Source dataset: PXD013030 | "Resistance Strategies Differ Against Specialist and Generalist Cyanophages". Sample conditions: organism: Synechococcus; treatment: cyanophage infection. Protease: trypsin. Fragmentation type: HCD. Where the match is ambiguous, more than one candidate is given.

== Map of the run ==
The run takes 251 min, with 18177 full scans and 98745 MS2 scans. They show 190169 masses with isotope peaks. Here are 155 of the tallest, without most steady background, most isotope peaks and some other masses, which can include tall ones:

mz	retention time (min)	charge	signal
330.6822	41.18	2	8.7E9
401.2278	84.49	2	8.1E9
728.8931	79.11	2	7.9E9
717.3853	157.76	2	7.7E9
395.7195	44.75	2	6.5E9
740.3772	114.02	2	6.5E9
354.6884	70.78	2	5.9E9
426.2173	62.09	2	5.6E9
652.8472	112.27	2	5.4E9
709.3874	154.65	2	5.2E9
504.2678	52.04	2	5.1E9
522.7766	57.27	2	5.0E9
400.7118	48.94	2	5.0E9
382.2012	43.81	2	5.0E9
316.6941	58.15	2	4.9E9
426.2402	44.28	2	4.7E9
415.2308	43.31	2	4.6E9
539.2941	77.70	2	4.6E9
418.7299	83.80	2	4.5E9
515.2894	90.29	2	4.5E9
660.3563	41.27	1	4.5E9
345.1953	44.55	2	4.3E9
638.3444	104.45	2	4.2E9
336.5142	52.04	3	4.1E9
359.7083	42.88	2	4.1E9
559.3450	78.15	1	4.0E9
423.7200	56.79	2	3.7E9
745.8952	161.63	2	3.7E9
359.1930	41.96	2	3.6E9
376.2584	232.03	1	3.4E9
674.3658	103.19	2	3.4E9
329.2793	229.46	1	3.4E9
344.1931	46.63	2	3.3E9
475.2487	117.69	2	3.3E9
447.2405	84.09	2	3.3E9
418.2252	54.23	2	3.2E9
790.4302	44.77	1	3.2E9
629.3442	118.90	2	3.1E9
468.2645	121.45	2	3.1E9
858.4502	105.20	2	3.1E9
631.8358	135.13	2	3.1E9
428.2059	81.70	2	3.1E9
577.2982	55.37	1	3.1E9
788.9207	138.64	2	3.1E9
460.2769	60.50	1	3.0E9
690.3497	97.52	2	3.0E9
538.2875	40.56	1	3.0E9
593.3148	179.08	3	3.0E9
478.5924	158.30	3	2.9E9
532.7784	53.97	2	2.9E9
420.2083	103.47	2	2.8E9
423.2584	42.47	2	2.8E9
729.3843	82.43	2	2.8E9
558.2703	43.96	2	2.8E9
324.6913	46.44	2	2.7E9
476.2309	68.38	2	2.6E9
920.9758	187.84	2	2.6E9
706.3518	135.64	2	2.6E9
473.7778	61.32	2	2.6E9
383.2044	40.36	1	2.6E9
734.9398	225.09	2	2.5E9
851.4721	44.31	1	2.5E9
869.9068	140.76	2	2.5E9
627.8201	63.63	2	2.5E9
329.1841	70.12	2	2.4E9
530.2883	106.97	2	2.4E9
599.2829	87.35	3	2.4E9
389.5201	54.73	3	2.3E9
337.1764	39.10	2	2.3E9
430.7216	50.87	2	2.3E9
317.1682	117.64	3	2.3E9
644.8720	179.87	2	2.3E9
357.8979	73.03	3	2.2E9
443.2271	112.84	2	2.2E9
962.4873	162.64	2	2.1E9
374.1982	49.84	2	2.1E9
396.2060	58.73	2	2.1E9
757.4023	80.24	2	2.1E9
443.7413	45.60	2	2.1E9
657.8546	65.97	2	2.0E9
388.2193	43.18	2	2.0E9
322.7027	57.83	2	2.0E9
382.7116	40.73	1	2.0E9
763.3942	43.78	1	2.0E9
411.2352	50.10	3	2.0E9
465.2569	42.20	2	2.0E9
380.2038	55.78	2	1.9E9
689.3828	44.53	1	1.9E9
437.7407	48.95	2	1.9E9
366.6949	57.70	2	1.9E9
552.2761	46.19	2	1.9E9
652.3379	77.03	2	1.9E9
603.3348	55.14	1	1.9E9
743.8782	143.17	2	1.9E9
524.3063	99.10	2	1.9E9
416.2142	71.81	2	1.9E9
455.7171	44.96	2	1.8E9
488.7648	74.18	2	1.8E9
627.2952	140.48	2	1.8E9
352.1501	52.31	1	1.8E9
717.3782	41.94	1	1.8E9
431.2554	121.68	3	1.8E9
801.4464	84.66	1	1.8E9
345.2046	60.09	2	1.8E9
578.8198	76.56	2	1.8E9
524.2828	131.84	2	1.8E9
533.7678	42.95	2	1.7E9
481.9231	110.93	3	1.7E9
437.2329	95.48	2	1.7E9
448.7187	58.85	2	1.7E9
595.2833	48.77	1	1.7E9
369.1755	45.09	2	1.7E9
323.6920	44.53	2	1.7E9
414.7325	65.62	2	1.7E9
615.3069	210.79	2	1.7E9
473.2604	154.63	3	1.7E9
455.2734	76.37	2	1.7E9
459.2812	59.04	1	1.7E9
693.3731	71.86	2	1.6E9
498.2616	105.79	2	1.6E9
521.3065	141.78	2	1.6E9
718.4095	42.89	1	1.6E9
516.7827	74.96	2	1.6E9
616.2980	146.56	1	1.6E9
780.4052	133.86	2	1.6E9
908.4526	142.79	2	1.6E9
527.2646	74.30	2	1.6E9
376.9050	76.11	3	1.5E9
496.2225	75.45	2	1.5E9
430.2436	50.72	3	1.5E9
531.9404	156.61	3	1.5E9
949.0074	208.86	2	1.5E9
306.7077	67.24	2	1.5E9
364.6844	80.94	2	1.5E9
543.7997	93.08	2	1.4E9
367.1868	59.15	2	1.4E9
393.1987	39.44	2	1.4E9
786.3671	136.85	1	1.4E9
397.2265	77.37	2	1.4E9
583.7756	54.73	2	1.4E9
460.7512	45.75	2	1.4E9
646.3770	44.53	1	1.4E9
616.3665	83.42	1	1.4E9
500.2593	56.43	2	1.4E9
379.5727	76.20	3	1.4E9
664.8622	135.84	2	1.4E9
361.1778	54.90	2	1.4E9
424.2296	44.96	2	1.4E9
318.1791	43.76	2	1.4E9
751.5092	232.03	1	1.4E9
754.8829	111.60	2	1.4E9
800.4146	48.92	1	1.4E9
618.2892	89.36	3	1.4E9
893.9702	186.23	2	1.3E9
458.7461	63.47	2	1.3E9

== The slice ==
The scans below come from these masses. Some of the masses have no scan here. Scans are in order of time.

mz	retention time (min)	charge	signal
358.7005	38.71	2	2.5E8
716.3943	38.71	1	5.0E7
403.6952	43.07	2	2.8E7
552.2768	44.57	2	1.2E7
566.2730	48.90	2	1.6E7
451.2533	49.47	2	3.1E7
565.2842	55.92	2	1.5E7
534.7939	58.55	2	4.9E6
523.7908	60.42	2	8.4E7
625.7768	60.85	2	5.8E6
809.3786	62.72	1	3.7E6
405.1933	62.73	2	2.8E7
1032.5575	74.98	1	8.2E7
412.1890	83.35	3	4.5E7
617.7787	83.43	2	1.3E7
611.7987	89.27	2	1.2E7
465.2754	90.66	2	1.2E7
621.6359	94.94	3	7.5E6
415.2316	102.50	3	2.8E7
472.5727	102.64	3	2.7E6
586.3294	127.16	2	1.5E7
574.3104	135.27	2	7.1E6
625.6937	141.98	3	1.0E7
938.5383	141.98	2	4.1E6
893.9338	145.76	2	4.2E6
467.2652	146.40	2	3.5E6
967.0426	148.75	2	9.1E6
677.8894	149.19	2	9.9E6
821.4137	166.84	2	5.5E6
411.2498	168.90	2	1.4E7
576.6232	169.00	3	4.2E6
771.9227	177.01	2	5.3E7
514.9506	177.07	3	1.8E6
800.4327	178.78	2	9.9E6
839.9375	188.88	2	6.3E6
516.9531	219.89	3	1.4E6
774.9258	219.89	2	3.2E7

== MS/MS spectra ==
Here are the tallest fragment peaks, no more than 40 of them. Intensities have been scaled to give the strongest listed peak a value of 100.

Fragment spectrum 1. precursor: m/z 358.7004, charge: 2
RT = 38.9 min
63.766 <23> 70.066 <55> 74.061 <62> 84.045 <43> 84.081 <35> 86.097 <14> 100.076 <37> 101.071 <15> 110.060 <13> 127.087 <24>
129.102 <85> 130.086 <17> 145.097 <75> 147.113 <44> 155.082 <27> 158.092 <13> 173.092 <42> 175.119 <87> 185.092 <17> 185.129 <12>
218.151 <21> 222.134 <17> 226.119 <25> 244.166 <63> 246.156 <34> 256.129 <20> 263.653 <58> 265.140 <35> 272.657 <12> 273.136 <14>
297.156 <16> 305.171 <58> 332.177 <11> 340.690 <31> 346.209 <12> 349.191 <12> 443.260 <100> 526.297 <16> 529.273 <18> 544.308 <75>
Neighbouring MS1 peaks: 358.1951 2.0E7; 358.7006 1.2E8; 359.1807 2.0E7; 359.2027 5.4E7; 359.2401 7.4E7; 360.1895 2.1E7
Identified fragments:
mz,ion
147.113,y1 +K
218.151,y2 +A
346.209,y3 +Q
443.260,y4 +P
222.134,y4++
544.308,y5 +T
272.657,y5++
173.092,b2 +AT
129.102,y1-H2O
130.086,y1-NH3
526.297,y5-H2O
263.653,y5-H2O++
155.082,b2-H2O
256.129,b3-H2O
145.097,a2
226.119,internal-PQ
297.156,internal-PQA
70.066,Imm-P
74.061,Imm-T
84.045,Imm-Q-NH3
84.081,Imm-K-NH3
101.071,Imm-Q
Best candidate: ATTPQAK
Reliability: 99%

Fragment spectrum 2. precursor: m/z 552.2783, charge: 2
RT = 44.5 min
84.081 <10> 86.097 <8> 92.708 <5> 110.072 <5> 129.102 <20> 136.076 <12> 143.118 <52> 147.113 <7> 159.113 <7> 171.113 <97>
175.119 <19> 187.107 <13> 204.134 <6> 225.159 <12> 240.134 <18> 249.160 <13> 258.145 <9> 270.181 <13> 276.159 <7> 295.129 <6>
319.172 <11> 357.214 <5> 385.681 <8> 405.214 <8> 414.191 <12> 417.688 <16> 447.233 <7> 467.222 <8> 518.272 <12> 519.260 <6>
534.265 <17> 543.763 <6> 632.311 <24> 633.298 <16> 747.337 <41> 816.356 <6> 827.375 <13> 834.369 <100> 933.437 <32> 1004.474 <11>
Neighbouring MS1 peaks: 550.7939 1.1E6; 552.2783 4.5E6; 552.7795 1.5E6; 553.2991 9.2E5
Identified fragments:
mz,ion
175.119,y1 +R
319.172,y3 +GS
447.233,y4 +Q
518.272,y5 +A
632.311,y6 +N
747.337,y7 +D
834.369,y8 +S
417.688,y8++
933.437,y9 +V
467.222,y9++
1004.474,y10 +A
171.113,b2 +VA
270.181,b3 +V
357.214,b4 +S
816.356,y8-H2O
143.118,a2
543.763,parent-NH3++
159.113,internal-VS-CO
187.107,internal-VS
240.134,internal-AVS-H2O
258.145,internal-AVS
Best candidate: VAVSDNAQGSR
Reliability: 99%

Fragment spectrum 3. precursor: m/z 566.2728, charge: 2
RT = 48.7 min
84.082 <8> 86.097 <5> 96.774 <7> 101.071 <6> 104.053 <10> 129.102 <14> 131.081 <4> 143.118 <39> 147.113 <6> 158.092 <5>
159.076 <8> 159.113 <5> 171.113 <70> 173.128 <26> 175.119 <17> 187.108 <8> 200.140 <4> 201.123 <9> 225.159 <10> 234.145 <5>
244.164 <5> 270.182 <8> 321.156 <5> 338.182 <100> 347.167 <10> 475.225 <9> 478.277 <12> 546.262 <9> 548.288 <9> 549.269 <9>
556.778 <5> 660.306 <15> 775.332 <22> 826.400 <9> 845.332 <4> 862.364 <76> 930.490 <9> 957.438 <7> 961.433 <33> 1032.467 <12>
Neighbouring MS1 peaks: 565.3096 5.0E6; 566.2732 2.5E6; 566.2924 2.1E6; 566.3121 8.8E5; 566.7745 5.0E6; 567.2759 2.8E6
Against scan 2, this peptide measures about 27.99 Da heavier. Recurring here: scan 2's b2, b3 and y1. Shifted by that mass: scan 2's y3 to 347.167, y4 to 475.225, y5 to 546.262, y6 to 660.306, y7 to 775.332.
Identified fragments:
mz,ion
175.119,y1 +R
347.167,y3 +GS(fo)
475.225,y4 +Q
546.262,y5 +A
660.306,y6 +N
775.332,y7 +D
862.364,y8 +S
961.433,y9 +V
1032.467,y10 +A
171.113,b2 +VA
270.182,b3 +V
158.092,y1-NH3
845.332,y8-NH3
143.118,a2
159.113,internal-VS-CO
187.108,internal-VS
101.071,Imm-Q
Best candidate: VAVSDNAQGS(fo)R
Reliability: 90%

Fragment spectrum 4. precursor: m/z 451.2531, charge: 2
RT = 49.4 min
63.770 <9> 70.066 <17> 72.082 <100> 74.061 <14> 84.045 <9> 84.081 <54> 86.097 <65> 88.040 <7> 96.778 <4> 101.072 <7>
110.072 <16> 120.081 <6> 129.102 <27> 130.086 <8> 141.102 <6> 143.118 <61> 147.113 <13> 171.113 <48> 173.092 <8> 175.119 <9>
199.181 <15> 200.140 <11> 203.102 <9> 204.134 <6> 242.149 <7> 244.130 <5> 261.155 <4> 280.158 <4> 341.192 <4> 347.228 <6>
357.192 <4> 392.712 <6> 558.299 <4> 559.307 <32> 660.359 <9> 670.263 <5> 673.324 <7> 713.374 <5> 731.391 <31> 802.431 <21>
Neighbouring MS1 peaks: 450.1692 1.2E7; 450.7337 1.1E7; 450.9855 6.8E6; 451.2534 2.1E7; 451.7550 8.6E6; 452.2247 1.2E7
Identified fragments:
mz,ion
147.113,y1 +K
347.228,y3 +TV
559.307,y5 +PD
280.158,y5++
660.359,y6 +T
731.391,y7 +A
802.431,y8 +A
171.113,b2 +VA
242.149,b3 +A
129.102,y1-H2O
130.086,y1-NH3
713.374,y7-H2O
357.192,y7-H2O++
392.712,y8-H2O++
143.118,a2
173.092,internal-AT
244.130,internal-AAT
70.066,Imm-P
72.082,Imm-V
74.061,Imm-T
84.081,Imm-K-NH3
88.040,Imm-D
Best candidate: VAATPDTVK
Reliability: 99%

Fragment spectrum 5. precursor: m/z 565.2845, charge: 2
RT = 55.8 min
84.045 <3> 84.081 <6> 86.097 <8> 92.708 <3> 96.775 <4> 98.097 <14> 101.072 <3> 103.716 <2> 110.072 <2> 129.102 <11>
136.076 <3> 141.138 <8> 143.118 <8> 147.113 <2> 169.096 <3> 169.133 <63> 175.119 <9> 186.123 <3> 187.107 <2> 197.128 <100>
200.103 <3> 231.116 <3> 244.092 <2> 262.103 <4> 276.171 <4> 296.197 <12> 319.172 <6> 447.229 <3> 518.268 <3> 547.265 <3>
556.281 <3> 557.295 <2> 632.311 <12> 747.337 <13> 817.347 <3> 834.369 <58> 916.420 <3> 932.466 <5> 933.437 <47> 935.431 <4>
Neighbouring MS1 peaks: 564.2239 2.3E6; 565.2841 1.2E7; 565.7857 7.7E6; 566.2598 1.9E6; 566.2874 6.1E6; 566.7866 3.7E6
Relative to scan 2, this peptide measures about 26.01 Da heavier. The peaks in common include scan 2's y1, y3, y4, y5, y6, y7, y8 and y9. Moved by the same mass: scan 2's b2 to 197.128, b3 to 296.197.
Identified fragments:
mz,ion
175.119,y1 +R
319.172,y3 +GS
447.229,y4 +Q
518.268,y5 +A
632.311,y6 +N
747.337,y7 +D
834.369,y8 +S
933.437,y9 +V
197.128,b2 +(+26)-VA
296.197,b3 +V
817.347,y8-NH3
98.097,a1
169.133,a2
556.281,parent-H2O++
169.096,internal-VS-H2O
187.107,internal-VS
200.103,internal-AQ
84.045,Imm-Q-NH3
101.072,Imm-Q
Best candidate: (+26)-VAVSDNAQGSR
Reliability: 80%

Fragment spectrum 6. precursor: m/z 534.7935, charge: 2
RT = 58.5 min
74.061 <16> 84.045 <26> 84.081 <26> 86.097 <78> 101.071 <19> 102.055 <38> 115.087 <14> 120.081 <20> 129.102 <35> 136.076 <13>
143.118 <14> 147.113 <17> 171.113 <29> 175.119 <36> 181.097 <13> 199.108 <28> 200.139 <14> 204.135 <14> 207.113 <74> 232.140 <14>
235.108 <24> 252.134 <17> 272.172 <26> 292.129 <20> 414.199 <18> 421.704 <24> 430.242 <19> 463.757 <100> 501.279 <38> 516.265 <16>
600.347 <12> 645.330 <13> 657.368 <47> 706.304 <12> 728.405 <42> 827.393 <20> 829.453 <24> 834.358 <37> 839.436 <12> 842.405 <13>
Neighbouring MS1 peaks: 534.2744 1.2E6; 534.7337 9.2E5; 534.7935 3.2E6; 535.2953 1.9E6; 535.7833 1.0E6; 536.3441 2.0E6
Identified fragments:
mz,ion
175.119,y1 +R
272.172,y2 +P
430.242,y4 +GT
501.279,y5 +A
600.347,y6 +V
657.368,y7 +G
728.405,y8 +A
829.453,y9 +T
463.757,y10++ +P
115.087,a2
74.061,Imm-T
Best candidate: AAPTAGVAGTPR
Reliability: 99%

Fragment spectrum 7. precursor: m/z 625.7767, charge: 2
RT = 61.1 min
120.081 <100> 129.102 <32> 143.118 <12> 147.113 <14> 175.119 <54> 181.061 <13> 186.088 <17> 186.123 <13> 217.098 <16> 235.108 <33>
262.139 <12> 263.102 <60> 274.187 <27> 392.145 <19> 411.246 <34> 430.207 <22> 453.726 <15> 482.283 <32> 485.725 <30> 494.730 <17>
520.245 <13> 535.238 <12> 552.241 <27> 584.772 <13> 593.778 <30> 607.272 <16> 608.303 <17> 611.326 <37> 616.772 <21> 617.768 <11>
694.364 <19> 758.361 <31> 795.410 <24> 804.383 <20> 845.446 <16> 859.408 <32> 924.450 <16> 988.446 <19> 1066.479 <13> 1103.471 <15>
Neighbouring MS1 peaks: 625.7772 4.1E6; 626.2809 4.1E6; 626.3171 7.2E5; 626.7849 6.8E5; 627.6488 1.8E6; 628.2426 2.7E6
Identified fragments:
mz,ion
175.119,y1 +R
274.187,y2 +V
411.246,y3 +H
482.283,y4 +A
611.326,y5 +E
758.361,y6 +M(ox)
859.408,y7 +T
430.207,y7++
988.446,y8 +E
494.730,y8++
1103.471,y9 +D
552.241,y9++
263.102,b2 +FD
392.145,b3 +E
694.364,y6-CH4SO
795.410,y7-CH4SO
924.450,y8-CH4SO
485.725,y8-H2O++
520.245,y9-CH4SO++
235.108,a2
593.778,parent-CH4SO++
616.772,parent-H2O++
120.081,Imm-F
Best candidate: FDETM(ox)EAHVR
Reliability: 99%

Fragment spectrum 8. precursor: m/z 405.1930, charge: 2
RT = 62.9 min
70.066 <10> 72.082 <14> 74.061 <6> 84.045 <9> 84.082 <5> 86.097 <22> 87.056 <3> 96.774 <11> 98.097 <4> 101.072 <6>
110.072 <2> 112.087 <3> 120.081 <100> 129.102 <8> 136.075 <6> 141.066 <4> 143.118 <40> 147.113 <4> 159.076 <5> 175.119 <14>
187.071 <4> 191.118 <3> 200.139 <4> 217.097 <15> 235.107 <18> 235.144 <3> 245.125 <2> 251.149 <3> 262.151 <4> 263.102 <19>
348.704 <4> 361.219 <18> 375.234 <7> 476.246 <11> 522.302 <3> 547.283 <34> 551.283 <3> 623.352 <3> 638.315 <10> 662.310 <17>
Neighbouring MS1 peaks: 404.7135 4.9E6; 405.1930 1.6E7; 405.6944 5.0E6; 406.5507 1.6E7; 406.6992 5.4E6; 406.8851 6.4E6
Identified fragments:
mz,ion
175.119,y1 +R
262.151,y2 +S
361.219,y3 +V
476.246,y4 +D
547.283,y5 +A
662.310,y6 +D
263.102,b2 +FD
245.125,y2-NH3
235.107,a2
159.076,internal-DA-CO
187.071,internal-DA
72.082,Imm-V
112.087,Imm-R-NH3
120.081,Imm-F
Best candidate: FDADVSR
Reliability: 99%

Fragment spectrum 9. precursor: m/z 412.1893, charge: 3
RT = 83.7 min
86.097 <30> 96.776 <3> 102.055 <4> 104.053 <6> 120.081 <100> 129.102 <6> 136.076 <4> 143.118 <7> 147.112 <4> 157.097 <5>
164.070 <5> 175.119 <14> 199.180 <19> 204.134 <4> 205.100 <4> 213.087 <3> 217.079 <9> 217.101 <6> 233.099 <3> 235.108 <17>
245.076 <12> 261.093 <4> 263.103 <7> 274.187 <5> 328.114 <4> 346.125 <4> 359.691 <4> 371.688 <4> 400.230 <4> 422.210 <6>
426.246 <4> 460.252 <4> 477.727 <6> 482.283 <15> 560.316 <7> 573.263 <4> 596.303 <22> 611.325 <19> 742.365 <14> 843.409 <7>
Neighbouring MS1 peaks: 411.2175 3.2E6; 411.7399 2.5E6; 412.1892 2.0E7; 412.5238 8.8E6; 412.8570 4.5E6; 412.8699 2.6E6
Compared with scan 7, this peptide measures about 15.99 Da lighter. Shared peaks include that scan's b2, y1, y2, y4 and y5. Moved by the same mass, divided by the ion's charge: scan 7's y6 to 742.365, y7 to 843.409, y7++ to 422.210.
Identified fragments:
mz,ion
175.119,y1 +R
274.187,y2 +V
482.283,y4 +AH
611.325,y5 +E
742.365,y6 +M
371.688,y6++
843.409,y7 +T
422.210,y7++
263.103,b2 +FD
477.727,y8-H2O++
235.108,a2
245.076,internal-DE
328.114,internal-DET-H2O
346.125,internal-DET
102.055,Imm-E
104.053,Imm-M
120.081,Imm-F
Best candidate: FDETMEAHVR
Reliability: 99%

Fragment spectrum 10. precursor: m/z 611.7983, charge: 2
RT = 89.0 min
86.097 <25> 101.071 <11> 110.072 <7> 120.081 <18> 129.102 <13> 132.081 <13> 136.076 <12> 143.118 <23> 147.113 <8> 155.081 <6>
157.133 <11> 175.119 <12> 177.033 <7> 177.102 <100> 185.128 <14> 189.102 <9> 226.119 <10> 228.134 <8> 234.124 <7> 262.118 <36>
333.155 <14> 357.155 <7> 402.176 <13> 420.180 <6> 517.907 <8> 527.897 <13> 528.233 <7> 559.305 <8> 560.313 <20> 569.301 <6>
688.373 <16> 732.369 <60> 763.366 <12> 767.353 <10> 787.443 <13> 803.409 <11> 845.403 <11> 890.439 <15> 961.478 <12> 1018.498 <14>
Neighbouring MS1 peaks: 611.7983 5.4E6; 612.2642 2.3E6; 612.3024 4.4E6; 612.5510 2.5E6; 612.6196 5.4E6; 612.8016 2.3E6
Identified fragments:
mz,ion
147.113,y1 +K
732.369,y7
803.409,y8 +A
890.439,y9 +S
961.478,y10 +A
1018.498,y11 +G
262.118,b2 +(cam)-FG
333.155,b3 +A
129.102,y1-H2O
402.176,b4-H2O
177.102,a1
234.124,a2
155.081,internal-PG
226.119,internal-APG
86.097,Imm-L/I
120.081,Imm-F
Best candidate: (cam)-FGASAPGGTC(cam)LK
Reliability: 85%

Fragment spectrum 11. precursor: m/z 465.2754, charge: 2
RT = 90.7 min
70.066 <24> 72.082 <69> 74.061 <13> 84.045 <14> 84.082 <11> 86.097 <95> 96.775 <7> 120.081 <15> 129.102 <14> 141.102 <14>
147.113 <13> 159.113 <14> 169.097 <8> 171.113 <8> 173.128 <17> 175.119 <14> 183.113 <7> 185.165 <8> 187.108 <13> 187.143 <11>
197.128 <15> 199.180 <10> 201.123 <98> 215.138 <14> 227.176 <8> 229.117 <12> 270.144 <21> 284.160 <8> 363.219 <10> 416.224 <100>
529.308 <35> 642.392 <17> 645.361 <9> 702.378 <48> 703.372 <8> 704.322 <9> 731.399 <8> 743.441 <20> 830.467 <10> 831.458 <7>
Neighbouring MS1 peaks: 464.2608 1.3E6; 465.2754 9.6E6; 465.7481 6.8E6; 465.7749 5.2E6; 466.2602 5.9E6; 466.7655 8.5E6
Identified fragments:
mz,ion
175.119,y1 +R
416.224,y4 +PSG
529.308,y5 +L
642.392,y6 +L
743.441,y7 +T
830.467,y8 +S
187.108,b2 +VS
363.219,y7-H2O++
169.097,b2-H2O
270.144,b3-H2O
159.113,a2
187.143,internal-TL-CO
197.128,internal-TL-H2O
199.180,internal-LL-CO
215.138,internal-TL
227.176,internal-LL
70.066,Imm-P
72.082,Imm-V
74.061,Imm-T
86.097,Imm-L/I
Best candidate: VSTLLPSGR
Reliability: 99%

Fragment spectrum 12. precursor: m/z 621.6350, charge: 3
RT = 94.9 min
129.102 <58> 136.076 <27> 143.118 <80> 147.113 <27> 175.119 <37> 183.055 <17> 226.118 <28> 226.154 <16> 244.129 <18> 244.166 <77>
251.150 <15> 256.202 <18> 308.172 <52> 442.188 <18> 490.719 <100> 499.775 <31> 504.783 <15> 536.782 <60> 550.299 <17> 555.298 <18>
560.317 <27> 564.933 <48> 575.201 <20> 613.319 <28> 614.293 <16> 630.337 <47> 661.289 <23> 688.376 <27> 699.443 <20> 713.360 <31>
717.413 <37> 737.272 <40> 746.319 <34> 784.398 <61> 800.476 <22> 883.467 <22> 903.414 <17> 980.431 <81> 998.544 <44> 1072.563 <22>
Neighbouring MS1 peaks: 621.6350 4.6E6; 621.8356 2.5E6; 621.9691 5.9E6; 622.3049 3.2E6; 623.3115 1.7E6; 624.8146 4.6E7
Identified fragments:
mz,ion
147.113,y1 +K
244.166,y2 +P
746.319,y6
442.188,y7++ +H
980.431,y8 +P
490.719,y8++
564.933,y14+++
308.172,b3 +VAH
550.299,b5 +LE
713.360,b6 +Y
784.398,b7 +A
883.467,b8 +V
129.102,y1-H2O
226.154,y2-H2O
143.118,a2
251.150,internal-HL
737.272,internal-PHDEEE
136.076,Imm-Y
Best candidate: VAHLEYAVPHDEEEPK
Reliability: 99%

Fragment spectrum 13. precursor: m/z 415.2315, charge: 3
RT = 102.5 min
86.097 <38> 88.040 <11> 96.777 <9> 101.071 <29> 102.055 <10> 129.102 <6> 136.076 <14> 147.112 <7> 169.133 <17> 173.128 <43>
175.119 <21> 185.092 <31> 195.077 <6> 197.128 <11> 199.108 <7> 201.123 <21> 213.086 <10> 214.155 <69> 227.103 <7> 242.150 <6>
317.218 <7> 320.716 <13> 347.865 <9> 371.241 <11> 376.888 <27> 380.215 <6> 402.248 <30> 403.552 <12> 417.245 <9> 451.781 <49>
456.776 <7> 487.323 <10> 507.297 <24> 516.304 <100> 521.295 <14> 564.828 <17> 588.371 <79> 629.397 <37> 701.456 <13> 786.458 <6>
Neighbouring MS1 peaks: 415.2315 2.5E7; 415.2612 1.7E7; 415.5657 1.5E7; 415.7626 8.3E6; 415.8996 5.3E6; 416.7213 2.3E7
Identified fragments:
mz,ion
175.119,y1 +R
371.241,y3 +PV
320.716,y5++ +IR
402.248,y6++ +Y
451.781,y7++ +V
516.304,y8++ +E
564.828,y9++ +P
376.888,y9+++
213.086,b2 +DP
786.458,y6-NH3
507.297,y8-H2O++
195.077,b2-H2O
88.040,a1
185.092,a2
169.133,internal-PV-CO
197.128,internal-PV
199.108,internal-PE-CO
227.103,internal-PE
86.097,Imm-L/I
102.055,Imm-E
136.076,Imm-Y
Best candidate: DPEVYIRPVR
Reliability: 99%

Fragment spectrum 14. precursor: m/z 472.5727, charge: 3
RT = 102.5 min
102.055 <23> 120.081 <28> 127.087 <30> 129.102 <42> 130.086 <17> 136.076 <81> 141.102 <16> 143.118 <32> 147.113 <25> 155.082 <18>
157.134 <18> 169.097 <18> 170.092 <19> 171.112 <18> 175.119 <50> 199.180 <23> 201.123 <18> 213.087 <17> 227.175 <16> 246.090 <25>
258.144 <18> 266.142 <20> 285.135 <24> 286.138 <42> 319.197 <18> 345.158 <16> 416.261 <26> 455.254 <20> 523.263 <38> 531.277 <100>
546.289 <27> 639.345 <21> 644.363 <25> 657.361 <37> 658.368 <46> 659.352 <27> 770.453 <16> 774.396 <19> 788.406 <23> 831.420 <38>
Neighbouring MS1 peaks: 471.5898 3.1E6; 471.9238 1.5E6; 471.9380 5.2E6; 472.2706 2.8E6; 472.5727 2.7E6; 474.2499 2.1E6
Identified fragments:
mz,ion
175.119,y1 +R
416.261,y4 +ALG
136.076,Imm-Y
Best candidate: (cam)-HSLNYDNVALGR
Reliability: 30%

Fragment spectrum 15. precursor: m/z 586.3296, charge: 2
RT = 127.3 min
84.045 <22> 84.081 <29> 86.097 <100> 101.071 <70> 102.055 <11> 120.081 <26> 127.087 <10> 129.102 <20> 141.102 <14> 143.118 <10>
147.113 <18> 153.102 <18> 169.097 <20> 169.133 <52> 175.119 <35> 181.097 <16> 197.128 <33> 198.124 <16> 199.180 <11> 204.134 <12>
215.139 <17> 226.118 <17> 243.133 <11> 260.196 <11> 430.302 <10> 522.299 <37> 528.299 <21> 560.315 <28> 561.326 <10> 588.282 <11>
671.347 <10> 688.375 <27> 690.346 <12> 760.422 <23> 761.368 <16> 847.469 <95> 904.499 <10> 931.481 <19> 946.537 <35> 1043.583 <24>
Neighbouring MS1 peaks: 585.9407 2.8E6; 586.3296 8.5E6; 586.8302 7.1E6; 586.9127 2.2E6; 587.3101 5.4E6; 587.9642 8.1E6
Identified fragments:
mz,ion
147.113,y1 +K
260.196,y2 +I
430.302,y4 +GL
847.469,y9
946.537,y10 +V
1043.583,y11 +P
522.299,y11++
226.118,b2 +(cam)-AP
129.102,y1-H2O
101.071,a1
198.124,a2
169.133,internal-PV-CO
197.128,internal-PV
84.081,Imm-K-NH3
86.097,Imm-L/I
Best candidate: (cam)-APVSGAAMGLIK
Reliability: 80%

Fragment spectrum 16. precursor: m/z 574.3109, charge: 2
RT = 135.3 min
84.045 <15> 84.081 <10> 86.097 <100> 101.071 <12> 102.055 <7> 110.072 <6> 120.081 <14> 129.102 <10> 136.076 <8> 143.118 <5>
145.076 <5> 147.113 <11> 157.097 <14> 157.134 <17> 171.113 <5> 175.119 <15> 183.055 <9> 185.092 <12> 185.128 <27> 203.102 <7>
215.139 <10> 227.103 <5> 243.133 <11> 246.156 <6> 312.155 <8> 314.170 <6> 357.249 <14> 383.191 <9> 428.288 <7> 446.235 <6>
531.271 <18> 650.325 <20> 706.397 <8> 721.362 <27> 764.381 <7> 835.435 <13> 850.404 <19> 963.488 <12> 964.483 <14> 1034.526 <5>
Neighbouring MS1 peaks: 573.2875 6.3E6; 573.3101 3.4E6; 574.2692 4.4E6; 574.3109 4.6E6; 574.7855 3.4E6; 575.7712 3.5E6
Identified fragments:
mz,ion
175.119,y1 +R
246.156,y2 +A
446.235,y4 +AE
650.325,y6 +GF
721.362,y7 +A
850.404,y8 +E
963.488,y9 +L
1034.526,y10 +A
185.128,b2 +LA
157.134,a2
215.139,internal-LE-CO
243.133,internal-LE
314.170,internal-ALE
84.045,Imm-E-H2O
86.097,Imm-L/I
102.055,Imm-E
120.081,Imm-F
964.483,y9 isotope
Best candidate: LALEAGFAEAR
Reliability: 99%

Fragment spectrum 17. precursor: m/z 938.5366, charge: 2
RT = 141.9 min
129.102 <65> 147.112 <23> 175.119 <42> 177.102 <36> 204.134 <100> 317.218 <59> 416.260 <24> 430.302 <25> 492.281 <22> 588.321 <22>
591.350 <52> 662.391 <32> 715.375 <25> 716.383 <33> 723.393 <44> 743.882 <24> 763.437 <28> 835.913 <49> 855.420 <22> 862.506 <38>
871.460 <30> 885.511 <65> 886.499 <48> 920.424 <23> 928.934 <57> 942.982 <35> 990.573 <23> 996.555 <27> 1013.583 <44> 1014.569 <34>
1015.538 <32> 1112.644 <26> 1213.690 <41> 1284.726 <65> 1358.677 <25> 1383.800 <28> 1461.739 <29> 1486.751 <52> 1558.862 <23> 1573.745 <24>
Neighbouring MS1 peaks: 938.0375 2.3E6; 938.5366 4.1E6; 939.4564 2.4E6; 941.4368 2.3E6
Identified fragments:
mz,ion
147.112,y1 +K
204.134,y2 +G
317.218,y3 +I
430.302,y4 +L
885.511,y9
1013.583,y10 +Q
1112.644,y11 +V
1213.690,y12 +T
1284.726,y13 +A
1383.800,y14 +V
492.281,b4
591.350,b5 +V
662.391,b6 +A
763.437,b7 +T
862.506,b8 +V
990.573,b9 +Q
723.393,b14++
1558.862,b15 +L
129.102,y1-H2O
996.555,y10-NH3
Best candidate: KLSYVATVQGNGNLLIGK at M+1
Reliability: 99%

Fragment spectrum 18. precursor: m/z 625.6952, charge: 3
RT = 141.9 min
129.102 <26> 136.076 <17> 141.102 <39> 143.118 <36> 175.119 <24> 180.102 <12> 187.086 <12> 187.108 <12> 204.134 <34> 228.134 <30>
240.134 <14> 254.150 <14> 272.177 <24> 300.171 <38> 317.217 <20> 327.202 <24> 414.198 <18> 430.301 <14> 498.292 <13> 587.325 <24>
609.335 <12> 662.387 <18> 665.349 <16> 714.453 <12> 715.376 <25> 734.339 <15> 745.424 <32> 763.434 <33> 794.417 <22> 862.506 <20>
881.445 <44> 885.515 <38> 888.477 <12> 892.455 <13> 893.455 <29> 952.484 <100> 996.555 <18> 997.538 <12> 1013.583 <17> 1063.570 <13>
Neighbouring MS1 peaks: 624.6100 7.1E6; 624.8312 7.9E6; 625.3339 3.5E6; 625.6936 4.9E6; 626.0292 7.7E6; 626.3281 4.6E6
Identified fragments:
mz,ion
204.134,y2 +GK
317.217,y3 +I
430.301,y4 +L
714.453,y7 +GNL
885.515,y9 +GN
1013.583,y10 +Q
662.387,b6
763.434,b7 +T
862.506,b8 +V
129.102,y1-H2O
187.108,y2-NH3
996.555,y10-NH3
745.424,b7-H2O
136.076,Imm-Y
Best candidate: KLSYVATVQGNGNLLIGK
Reliability: 90%

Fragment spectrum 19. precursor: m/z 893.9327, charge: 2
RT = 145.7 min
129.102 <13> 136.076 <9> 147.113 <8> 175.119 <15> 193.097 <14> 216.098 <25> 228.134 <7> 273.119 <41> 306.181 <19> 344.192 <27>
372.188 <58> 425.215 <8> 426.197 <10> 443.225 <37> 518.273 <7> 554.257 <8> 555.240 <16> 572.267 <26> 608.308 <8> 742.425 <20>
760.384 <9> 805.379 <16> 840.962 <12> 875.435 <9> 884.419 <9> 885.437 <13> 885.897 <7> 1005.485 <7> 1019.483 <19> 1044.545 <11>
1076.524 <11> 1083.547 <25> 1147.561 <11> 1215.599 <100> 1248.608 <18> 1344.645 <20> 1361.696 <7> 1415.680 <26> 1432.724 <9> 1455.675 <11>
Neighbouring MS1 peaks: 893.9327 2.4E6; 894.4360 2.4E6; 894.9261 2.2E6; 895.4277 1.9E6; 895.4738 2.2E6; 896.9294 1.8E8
Identified fragments:
mz,ion
147.113,y1 +K
518.273,y4 +NAW
1019.483,y9
1215.599,y11 +PV
608.308,y11++
1344.645,y12 +E
1415.680,y13 +A
216.098,b2 +(cam)-TG
273.119,b3 +G
372.188,b4 +V
443.225,b5 +A
572.267,b6 +E
129.102,y1-H2O
425.215,b5-H2O
554.257,b6-H2O
344.192,a4
228.134,internal-LN
Best candidate: (cam)-TGGVAEPVGSDELNAWK
Reliability: 55%

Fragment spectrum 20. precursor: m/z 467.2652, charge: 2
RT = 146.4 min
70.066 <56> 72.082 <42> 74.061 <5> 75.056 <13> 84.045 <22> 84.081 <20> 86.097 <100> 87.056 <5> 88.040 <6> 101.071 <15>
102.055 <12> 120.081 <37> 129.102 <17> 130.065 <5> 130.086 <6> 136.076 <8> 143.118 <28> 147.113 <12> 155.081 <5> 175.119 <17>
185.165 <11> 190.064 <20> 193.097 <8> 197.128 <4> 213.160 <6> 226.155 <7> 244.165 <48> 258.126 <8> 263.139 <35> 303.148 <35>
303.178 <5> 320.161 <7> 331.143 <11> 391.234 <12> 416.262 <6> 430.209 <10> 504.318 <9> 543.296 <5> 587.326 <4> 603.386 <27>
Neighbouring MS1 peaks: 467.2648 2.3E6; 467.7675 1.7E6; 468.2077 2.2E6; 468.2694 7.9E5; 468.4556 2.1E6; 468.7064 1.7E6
Identified fragments:
mz,ion
147.113,y1 +K
244.165,y2 +P
391.234,y3 +F
504.318,y4 +L
603.386,y5 +V
331.143,b2 +(cam)-C(cam)I
430.209,b3 +V
543.296,b4 +L
129.102,y1-H2O
130.086,y1-NH3
226.155,y2-H2O
190.064,a1
303.148,a2
185.165,internal-IV-CO
213.160,internal-IV
70.066,Imm-P
72.082,Imm-V
84.081,Imm-K-NH3
86.097,Imm-L/I
120.081,Imm-F
Best candidate: (cam)-C(cam)IVLFPK
Reliability: 70%

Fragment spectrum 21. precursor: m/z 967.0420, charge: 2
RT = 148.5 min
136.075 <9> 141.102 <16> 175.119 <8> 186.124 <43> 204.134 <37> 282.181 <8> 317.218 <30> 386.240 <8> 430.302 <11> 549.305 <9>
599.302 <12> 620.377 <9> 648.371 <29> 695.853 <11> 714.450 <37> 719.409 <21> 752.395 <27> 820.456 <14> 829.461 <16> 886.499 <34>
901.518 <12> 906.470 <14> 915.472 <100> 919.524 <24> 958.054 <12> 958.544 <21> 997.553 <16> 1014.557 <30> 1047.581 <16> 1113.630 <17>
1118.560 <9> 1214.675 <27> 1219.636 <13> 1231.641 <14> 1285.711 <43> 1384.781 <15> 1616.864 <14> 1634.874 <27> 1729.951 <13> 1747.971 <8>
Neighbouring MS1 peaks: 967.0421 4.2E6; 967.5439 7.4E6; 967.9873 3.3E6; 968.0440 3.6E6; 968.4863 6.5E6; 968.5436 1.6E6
Identified fragments: none
Best candidate: none found

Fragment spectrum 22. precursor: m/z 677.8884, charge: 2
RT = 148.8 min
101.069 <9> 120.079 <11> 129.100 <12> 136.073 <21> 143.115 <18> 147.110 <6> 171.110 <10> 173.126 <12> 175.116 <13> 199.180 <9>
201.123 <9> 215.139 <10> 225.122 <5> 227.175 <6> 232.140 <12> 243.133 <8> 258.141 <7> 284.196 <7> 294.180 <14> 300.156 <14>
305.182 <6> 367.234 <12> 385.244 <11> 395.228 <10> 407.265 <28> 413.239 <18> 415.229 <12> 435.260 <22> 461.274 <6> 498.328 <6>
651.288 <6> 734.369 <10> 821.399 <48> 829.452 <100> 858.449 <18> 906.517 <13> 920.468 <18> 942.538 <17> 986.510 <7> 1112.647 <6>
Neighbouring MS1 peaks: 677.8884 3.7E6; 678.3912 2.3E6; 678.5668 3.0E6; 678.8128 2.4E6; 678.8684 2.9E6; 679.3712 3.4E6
Identified fragments:
mz,ion
175.116,y1 +R
942.538,y8
171.110,b1 +(cam)-I
284.196,b2 +L
413.239,b3 +E
395.228,b3-H2O
143.115,a1
385.244,a3
101.069,Imm-Q
Best candidate: (cam)-ILEGLQLQLDR
Reliability: 20%
Next best: ILEGLQLQLD(cam)R, probability 15%

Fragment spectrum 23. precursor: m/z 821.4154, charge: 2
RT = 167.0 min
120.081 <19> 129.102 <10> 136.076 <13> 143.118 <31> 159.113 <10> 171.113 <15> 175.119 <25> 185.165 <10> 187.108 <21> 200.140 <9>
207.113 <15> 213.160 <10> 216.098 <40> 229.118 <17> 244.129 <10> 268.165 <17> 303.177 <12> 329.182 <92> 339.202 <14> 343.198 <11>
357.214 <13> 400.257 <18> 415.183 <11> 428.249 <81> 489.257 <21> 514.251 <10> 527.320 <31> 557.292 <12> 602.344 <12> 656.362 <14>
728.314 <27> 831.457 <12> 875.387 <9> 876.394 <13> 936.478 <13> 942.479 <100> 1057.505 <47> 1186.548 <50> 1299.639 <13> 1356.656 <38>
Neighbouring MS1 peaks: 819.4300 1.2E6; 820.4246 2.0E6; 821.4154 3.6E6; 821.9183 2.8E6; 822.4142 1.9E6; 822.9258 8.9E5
Identified fragments:
mz,ion
175.119,y1 +R
303.177,y2 +Q
489.257,y3 +W
602.344,y4 +L
942.479,y7 +PNE
1057.505,y8 +D
1186.548,y9 +E
1299.639,y10 +L
1356.656,y11 +G
187.108,b2 +VS
343.198,b4 +VG
268.165,b3-H2O
159.113,a2
244.129,internal-SVG
357.214,internal-SVGL
415.183,internal-GLED
Best candidate: VSVGLEDPNELWQR
Reliability: 99%

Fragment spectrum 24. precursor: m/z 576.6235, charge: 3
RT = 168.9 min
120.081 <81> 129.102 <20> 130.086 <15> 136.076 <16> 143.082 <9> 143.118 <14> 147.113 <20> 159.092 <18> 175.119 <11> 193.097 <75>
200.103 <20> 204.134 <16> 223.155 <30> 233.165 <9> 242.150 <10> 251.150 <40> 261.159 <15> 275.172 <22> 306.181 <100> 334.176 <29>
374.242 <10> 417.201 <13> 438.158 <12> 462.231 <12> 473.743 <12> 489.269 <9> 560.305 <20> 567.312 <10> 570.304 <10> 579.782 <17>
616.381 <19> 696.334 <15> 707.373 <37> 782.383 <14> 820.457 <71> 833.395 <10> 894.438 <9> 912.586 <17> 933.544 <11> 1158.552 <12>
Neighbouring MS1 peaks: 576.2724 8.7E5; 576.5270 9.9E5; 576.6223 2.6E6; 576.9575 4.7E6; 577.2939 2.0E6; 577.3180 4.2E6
Identified fragments:
mz,ion
147.113,y1 +K
696.334,y5
833.395,y6 +H
417.201,y6++
473.743,y7++ +L
1158.552,y9 +PD
579.782,y9++
251.150,b2 +HL
570.304,b5 +ATF
782.383,b7 +PD
129.102,y1-H2O
130.086,y1-NH3
223.155,a2
120.081,Imm-F
159.092,Imm-W
Best candidate: HLATFPDLHDTFWK
Reliability: 99%

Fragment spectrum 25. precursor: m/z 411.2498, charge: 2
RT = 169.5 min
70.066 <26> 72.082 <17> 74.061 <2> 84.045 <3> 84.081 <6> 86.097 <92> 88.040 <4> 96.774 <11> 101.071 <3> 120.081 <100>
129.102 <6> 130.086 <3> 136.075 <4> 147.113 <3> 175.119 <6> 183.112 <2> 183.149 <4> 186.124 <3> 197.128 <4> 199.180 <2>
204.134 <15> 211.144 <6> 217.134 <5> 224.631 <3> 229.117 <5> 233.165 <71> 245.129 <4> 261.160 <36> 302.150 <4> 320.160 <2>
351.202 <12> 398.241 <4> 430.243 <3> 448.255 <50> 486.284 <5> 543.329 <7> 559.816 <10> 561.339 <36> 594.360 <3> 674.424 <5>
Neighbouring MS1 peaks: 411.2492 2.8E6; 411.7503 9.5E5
Identified fragments:
mz,ion
147.113,y1 +K
204.134,y2 +G
351.202,y3 +F
448.255,y4 +P
224.631,y4++
561.339,y5 +L
674.424,y6 +L
261.160,b2 +FL
129.102,y1-H2O
130.086,y1-NH3
186.124,y2-H2O
430.243,y4-H2O
233.165,a2
183.149,internal-LP-CO
211.144,internal-LP
217.134,internal-PF-CO
245.129,internal-PF
302.150,internal-PFG
70.066,Imm-P
84.081,Imm-K-NH3
86.097,Imm-L/I
120.081,Imm-F
Best candidate: FLLPFGK
Reliability: 99%

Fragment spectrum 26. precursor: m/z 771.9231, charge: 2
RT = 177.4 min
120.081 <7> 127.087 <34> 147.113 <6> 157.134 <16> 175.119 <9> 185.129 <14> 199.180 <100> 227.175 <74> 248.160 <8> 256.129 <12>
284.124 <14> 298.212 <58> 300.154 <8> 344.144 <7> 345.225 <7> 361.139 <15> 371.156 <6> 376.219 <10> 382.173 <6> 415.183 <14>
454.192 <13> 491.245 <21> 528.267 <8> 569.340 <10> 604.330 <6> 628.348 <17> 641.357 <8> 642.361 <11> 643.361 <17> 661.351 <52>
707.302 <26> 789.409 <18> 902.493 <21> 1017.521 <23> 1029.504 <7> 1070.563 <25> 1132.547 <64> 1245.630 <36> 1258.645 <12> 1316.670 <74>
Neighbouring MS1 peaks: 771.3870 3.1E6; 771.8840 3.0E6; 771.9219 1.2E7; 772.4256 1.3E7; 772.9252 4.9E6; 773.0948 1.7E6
Identified fragments:
mz,ion
147.113,y1 +K
248.160,y2 +T
376.219,y3 +Q
491.245,y4 +D
604.330,y5 +L
661.351,y6 +G
789.409,y7 +Q
902.493,y8 +L
1017.521,y9 +D
1132.547,y10 +D
1245.630,y11 +L
1316.670,y12 +A
227.175,b2 +LI
298.212,b3 +A
199.180,a2
157.134,internal-IA-CO
185.129,internal-IA
300.154,internal-ALD
344.144,internal-LDD
415.183,internal-ALDD
Best candidate: LIALDDLQGLDQTK
Reliability: 99%

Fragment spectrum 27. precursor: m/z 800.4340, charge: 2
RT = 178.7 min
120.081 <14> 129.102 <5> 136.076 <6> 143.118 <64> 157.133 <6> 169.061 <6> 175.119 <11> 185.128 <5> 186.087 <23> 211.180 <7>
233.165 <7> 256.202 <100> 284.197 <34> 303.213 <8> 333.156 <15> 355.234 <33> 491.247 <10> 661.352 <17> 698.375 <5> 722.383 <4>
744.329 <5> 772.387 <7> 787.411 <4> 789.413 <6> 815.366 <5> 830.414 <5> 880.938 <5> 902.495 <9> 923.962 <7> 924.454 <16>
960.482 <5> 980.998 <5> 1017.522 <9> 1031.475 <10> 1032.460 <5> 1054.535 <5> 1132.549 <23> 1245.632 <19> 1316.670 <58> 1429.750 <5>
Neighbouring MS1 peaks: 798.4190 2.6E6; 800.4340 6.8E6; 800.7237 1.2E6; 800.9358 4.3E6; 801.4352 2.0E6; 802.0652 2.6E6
Against scan 26, the neutral mass is about 57.02 Da heavier. Shared peaks include that scan's y4, y6, y7, y8, y9, y10, y11 and y12. Shifted by that mass: that scan's b2 to 284.197, b3 to 355.234.
Identified fragments:
mz,ion
491.247,y4
661.352,y6 +GL
789.413,y7 +Q
902.495,y8 +L
1017.522,y9 +D
1132.549,y10 +D
1245.632,y11 +L
1316.670,y12 +A
1429.750,y13 +I
284.197,b2 +(cam)-LI
355.234,b3 +A
698.375,b6 +LDD
129.102,y1-H2O
772.387,y7-NH3
143.118,a1
256.202,a2
157.133,internal-IA-CO
185.128,internal-IA
186.087,internal-QG
Best candidate: (cam)-LIALDDLQGLDQTK
Reliability: 75%

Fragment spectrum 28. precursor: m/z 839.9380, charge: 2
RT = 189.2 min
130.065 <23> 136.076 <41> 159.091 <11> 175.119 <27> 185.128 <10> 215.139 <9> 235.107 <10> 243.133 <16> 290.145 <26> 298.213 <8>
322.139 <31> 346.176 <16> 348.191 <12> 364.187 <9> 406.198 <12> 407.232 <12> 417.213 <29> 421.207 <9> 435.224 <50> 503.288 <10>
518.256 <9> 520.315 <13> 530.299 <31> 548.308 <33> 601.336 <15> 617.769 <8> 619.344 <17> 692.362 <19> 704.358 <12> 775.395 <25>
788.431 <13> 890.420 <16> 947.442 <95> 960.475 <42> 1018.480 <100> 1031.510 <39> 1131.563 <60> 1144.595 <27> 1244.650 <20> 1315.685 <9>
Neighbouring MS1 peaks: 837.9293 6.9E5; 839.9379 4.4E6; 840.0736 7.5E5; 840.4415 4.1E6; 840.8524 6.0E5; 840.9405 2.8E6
Identified fragments:
mz,ion
175.119,y1 +R
290.145,y2 +D
518.256,y4 +LD
704.358,y6 +SV
775.395,y7 +A
890.420,y8 +D
947.442,y9 +G
1018.480,y10 +A
1131.563,y11 +L
1244.650,y12 +L
1315.685,y13 +A
364.187,b3 +ISY
435.224,b4 +A
548.308,b5 +L
346.176,b3-H2O
417.213,b4-H2O
530.299,b5-H2O
407.232,a4
520.315,a5
185.128,internal-AL
235.107,internal-YA
298.213,internal-ALL
322.139,internal-SYA
348.191,internal-YAL
136.076,Imm-Y
Best candidate: ISYALLAGDASVLDDR
Reliability: 99%

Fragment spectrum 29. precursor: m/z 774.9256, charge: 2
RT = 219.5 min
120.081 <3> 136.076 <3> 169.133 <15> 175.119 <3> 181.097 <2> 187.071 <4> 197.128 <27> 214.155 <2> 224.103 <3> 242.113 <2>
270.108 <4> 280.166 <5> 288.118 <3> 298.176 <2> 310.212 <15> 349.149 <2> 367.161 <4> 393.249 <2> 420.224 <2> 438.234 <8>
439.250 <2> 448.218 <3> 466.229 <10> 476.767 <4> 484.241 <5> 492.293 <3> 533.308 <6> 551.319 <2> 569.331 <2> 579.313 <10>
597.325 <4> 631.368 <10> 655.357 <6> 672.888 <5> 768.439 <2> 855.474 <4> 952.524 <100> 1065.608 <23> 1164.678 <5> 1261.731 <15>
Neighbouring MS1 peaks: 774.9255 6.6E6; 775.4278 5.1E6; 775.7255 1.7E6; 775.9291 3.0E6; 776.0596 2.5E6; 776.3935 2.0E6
Identified fragments:
mz,ion
175.119,y1 +R
492.293,y4 +GLF
655.357,y5 +Y
768.439,y6 +I
855.474,y7 +S
952.524,y8 +P
476.767,y8++
1065.608,y9 +L
533.308,y9++
1164.678,y10 +V
1261.731,y11 +P
631.368,y11++
187.071,b2 +EG
288.118,b3 +T
484.241,b5 +PV
597.325,b6 +L
672.888,y12-H2O++
270.108,b3-H2O
367.161,b4-H2O
466.229,b5-H2O
579.313,b6-H2O
569.331,a6
169.133,internal-PV-CO
197.128,internal-PV
280.166,internal-TPV-H2O
298.176,internal-TPV
310.212,internal-PVL
120.081,Imm-F
136.076,Imm-Y
Best candidate: EGTPVLPSIYGLFR
Reliability: 99%

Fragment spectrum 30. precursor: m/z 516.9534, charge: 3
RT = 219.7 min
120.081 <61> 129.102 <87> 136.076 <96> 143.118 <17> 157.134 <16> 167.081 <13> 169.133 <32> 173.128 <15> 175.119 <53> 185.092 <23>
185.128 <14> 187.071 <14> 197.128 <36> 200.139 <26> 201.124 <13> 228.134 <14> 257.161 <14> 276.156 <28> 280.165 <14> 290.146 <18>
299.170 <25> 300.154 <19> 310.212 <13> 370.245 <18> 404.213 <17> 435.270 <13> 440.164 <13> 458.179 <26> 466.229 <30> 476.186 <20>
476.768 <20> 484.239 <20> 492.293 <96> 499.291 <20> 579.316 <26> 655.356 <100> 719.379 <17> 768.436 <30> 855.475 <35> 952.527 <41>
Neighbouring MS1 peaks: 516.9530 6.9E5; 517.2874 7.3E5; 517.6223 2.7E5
Same neutral mass as scan 29, at another charge and at about the same time. Shared peaks include that scan's b5, y1, y4, y5, y6, y7, y8 and y8++.
Identified fragments:
mz,ion
175.119,y1 +R
435.270,y3 +LF
492.293,y4 +G
655.356,y5 +Y
768.436,y6 +I
855.475,y7 +S
952.527,y8 +P
476.768,y8++
187.071,b2 +EG
484.239,b5 +TPV
466.229,b5-H2O
579.316,b6-H2O
167.081,internal-PS-H2O
169.133,internal-PV-CO
173.128,internal-SI-CO
185.092,internal-PS
197.128,internal-PV
201.124,internal-SI
310.212,internal-PVL
120.081,Imm-F
136.076,Imm-Y
Best candidate: EGTPVLPSIYGLFR
Reliability: 99%

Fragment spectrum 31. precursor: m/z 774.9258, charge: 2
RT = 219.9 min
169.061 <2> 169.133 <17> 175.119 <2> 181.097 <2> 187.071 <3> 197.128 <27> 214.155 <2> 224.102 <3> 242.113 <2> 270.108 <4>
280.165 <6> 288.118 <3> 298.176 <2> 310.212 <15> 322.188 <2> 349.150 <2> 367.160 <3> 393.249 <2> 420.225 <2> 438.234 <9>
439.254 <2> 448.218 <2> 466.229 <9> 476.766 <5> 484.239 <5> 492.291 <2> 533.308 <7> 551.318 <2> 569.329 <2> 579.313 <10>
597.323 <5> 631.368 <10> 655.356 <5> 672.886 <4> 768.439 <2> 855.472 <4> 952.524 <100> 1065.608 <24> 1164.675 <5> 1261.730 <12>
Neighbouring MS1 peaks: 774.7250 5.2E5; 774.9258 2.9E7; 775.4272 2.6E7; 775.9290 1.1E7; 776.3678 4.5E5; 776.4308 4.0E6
Same precursor as scan 29 and at about the same time. Shared peaks include scan 29's y7, y8, y8++, y9, y9++, y10, y11 and y11++.
Identified fragments:
mz,ion
175.119,y1 +R
322.188,y2 +F
492.291,y4 +GL
655.356,y5 +Y
768.439,y6 +I
855.472,y7 +S
952.524,y8 +P
476.766,y8++
1065.608,y9 +L
533.308,y9++
1164.675,y10 +V
1261.730,y11 +P
631.368,y11++
187.071,b2 +EG
288.118,b3 +T
484.239,b5 +PV
597.323,b6 +L
672.886,y12-H2O++
169.061,b2-H2O
270.108,b3-H2O
367.160,b4-H2O
466.229,b5-H2O
579.313,b6-H2O
569.329,a6
169.133,internal-PV-CO
197.128,internal-PV
280.165,internal-TPV-H2O
298.176,internal-TPV
310.212,internal-PVL
Best candidate: EGTPVLPSIYGLFR
Reliability: 99%

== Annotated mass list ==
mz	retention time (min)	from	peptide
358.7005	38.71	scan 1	ATTPQAK
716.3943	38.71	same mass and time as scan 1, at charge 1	ATTPQAK
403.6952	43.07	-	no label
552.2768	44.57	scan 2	VAVSDNAQGSR
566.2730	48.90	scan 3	VAVSDNAQGS(fo)R
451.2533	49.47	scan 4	VAATPDTVK
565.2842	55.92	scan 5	(+26)-VAVSDNAQGSR (uncertain)
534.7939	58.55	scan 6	AAPTAGVAGTPR
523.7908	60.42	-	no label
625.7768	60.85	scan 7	FDETM(ox)EAHVR
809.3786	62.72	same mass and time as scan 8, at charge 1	FDADVSR
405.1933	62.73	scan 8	FDADVSR
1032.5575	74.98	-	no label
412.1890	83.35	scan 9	FDETMEAHVR
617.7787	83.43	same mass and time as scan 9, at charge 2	FDETMEAHVR
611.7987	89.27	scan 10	(cam)-FGASAPGGTC(cam)LK
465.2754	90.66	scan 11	VSTLLPSGR
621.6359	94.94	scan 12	VAHLEYAVPHDEEEPK
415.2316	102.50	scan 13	DPEVYIRPVR
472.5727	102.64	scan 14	(cam)-HSLNYDNVALGR (only a guess)
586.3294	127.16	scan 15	(cam)-APVSGAAMGLIK (uncertain)
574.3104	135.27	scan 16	LALEAGFAEAR
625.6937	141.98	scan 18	KLSYVATVQGNGNLLIGK
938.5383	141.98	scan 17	KLSYVATVQGNGNLLIGK at M+1
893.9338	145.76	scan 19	(cam)-TGGVAEPVGSDELNAWK (uncertain)
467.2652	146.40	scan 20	(cam)-C(cam)IVLFPK (uncertain)
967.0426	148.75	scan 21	no label
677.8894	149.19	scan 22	(cam)-ILEGLQLQLDR (only a guess)
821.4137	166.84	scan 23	VSVGLEDPNELWQR
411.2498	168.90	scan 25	FLLPFGK
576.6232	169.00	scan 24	HLATFPDLHDTFWK
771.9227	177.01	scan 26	LIALDDLQGLDQTK
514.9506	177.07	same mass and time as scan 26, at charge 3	LIALDDLQGLDQTK
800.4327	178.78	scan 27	(cam)-LIALDDLQGLDQTK (uncertain)
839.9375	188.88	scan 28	ISYALLAGDASVLDDR
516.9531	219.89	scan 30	EGTPVLPSIYGLFR
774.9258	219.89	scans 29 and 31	EGTPVLPSIYGLFR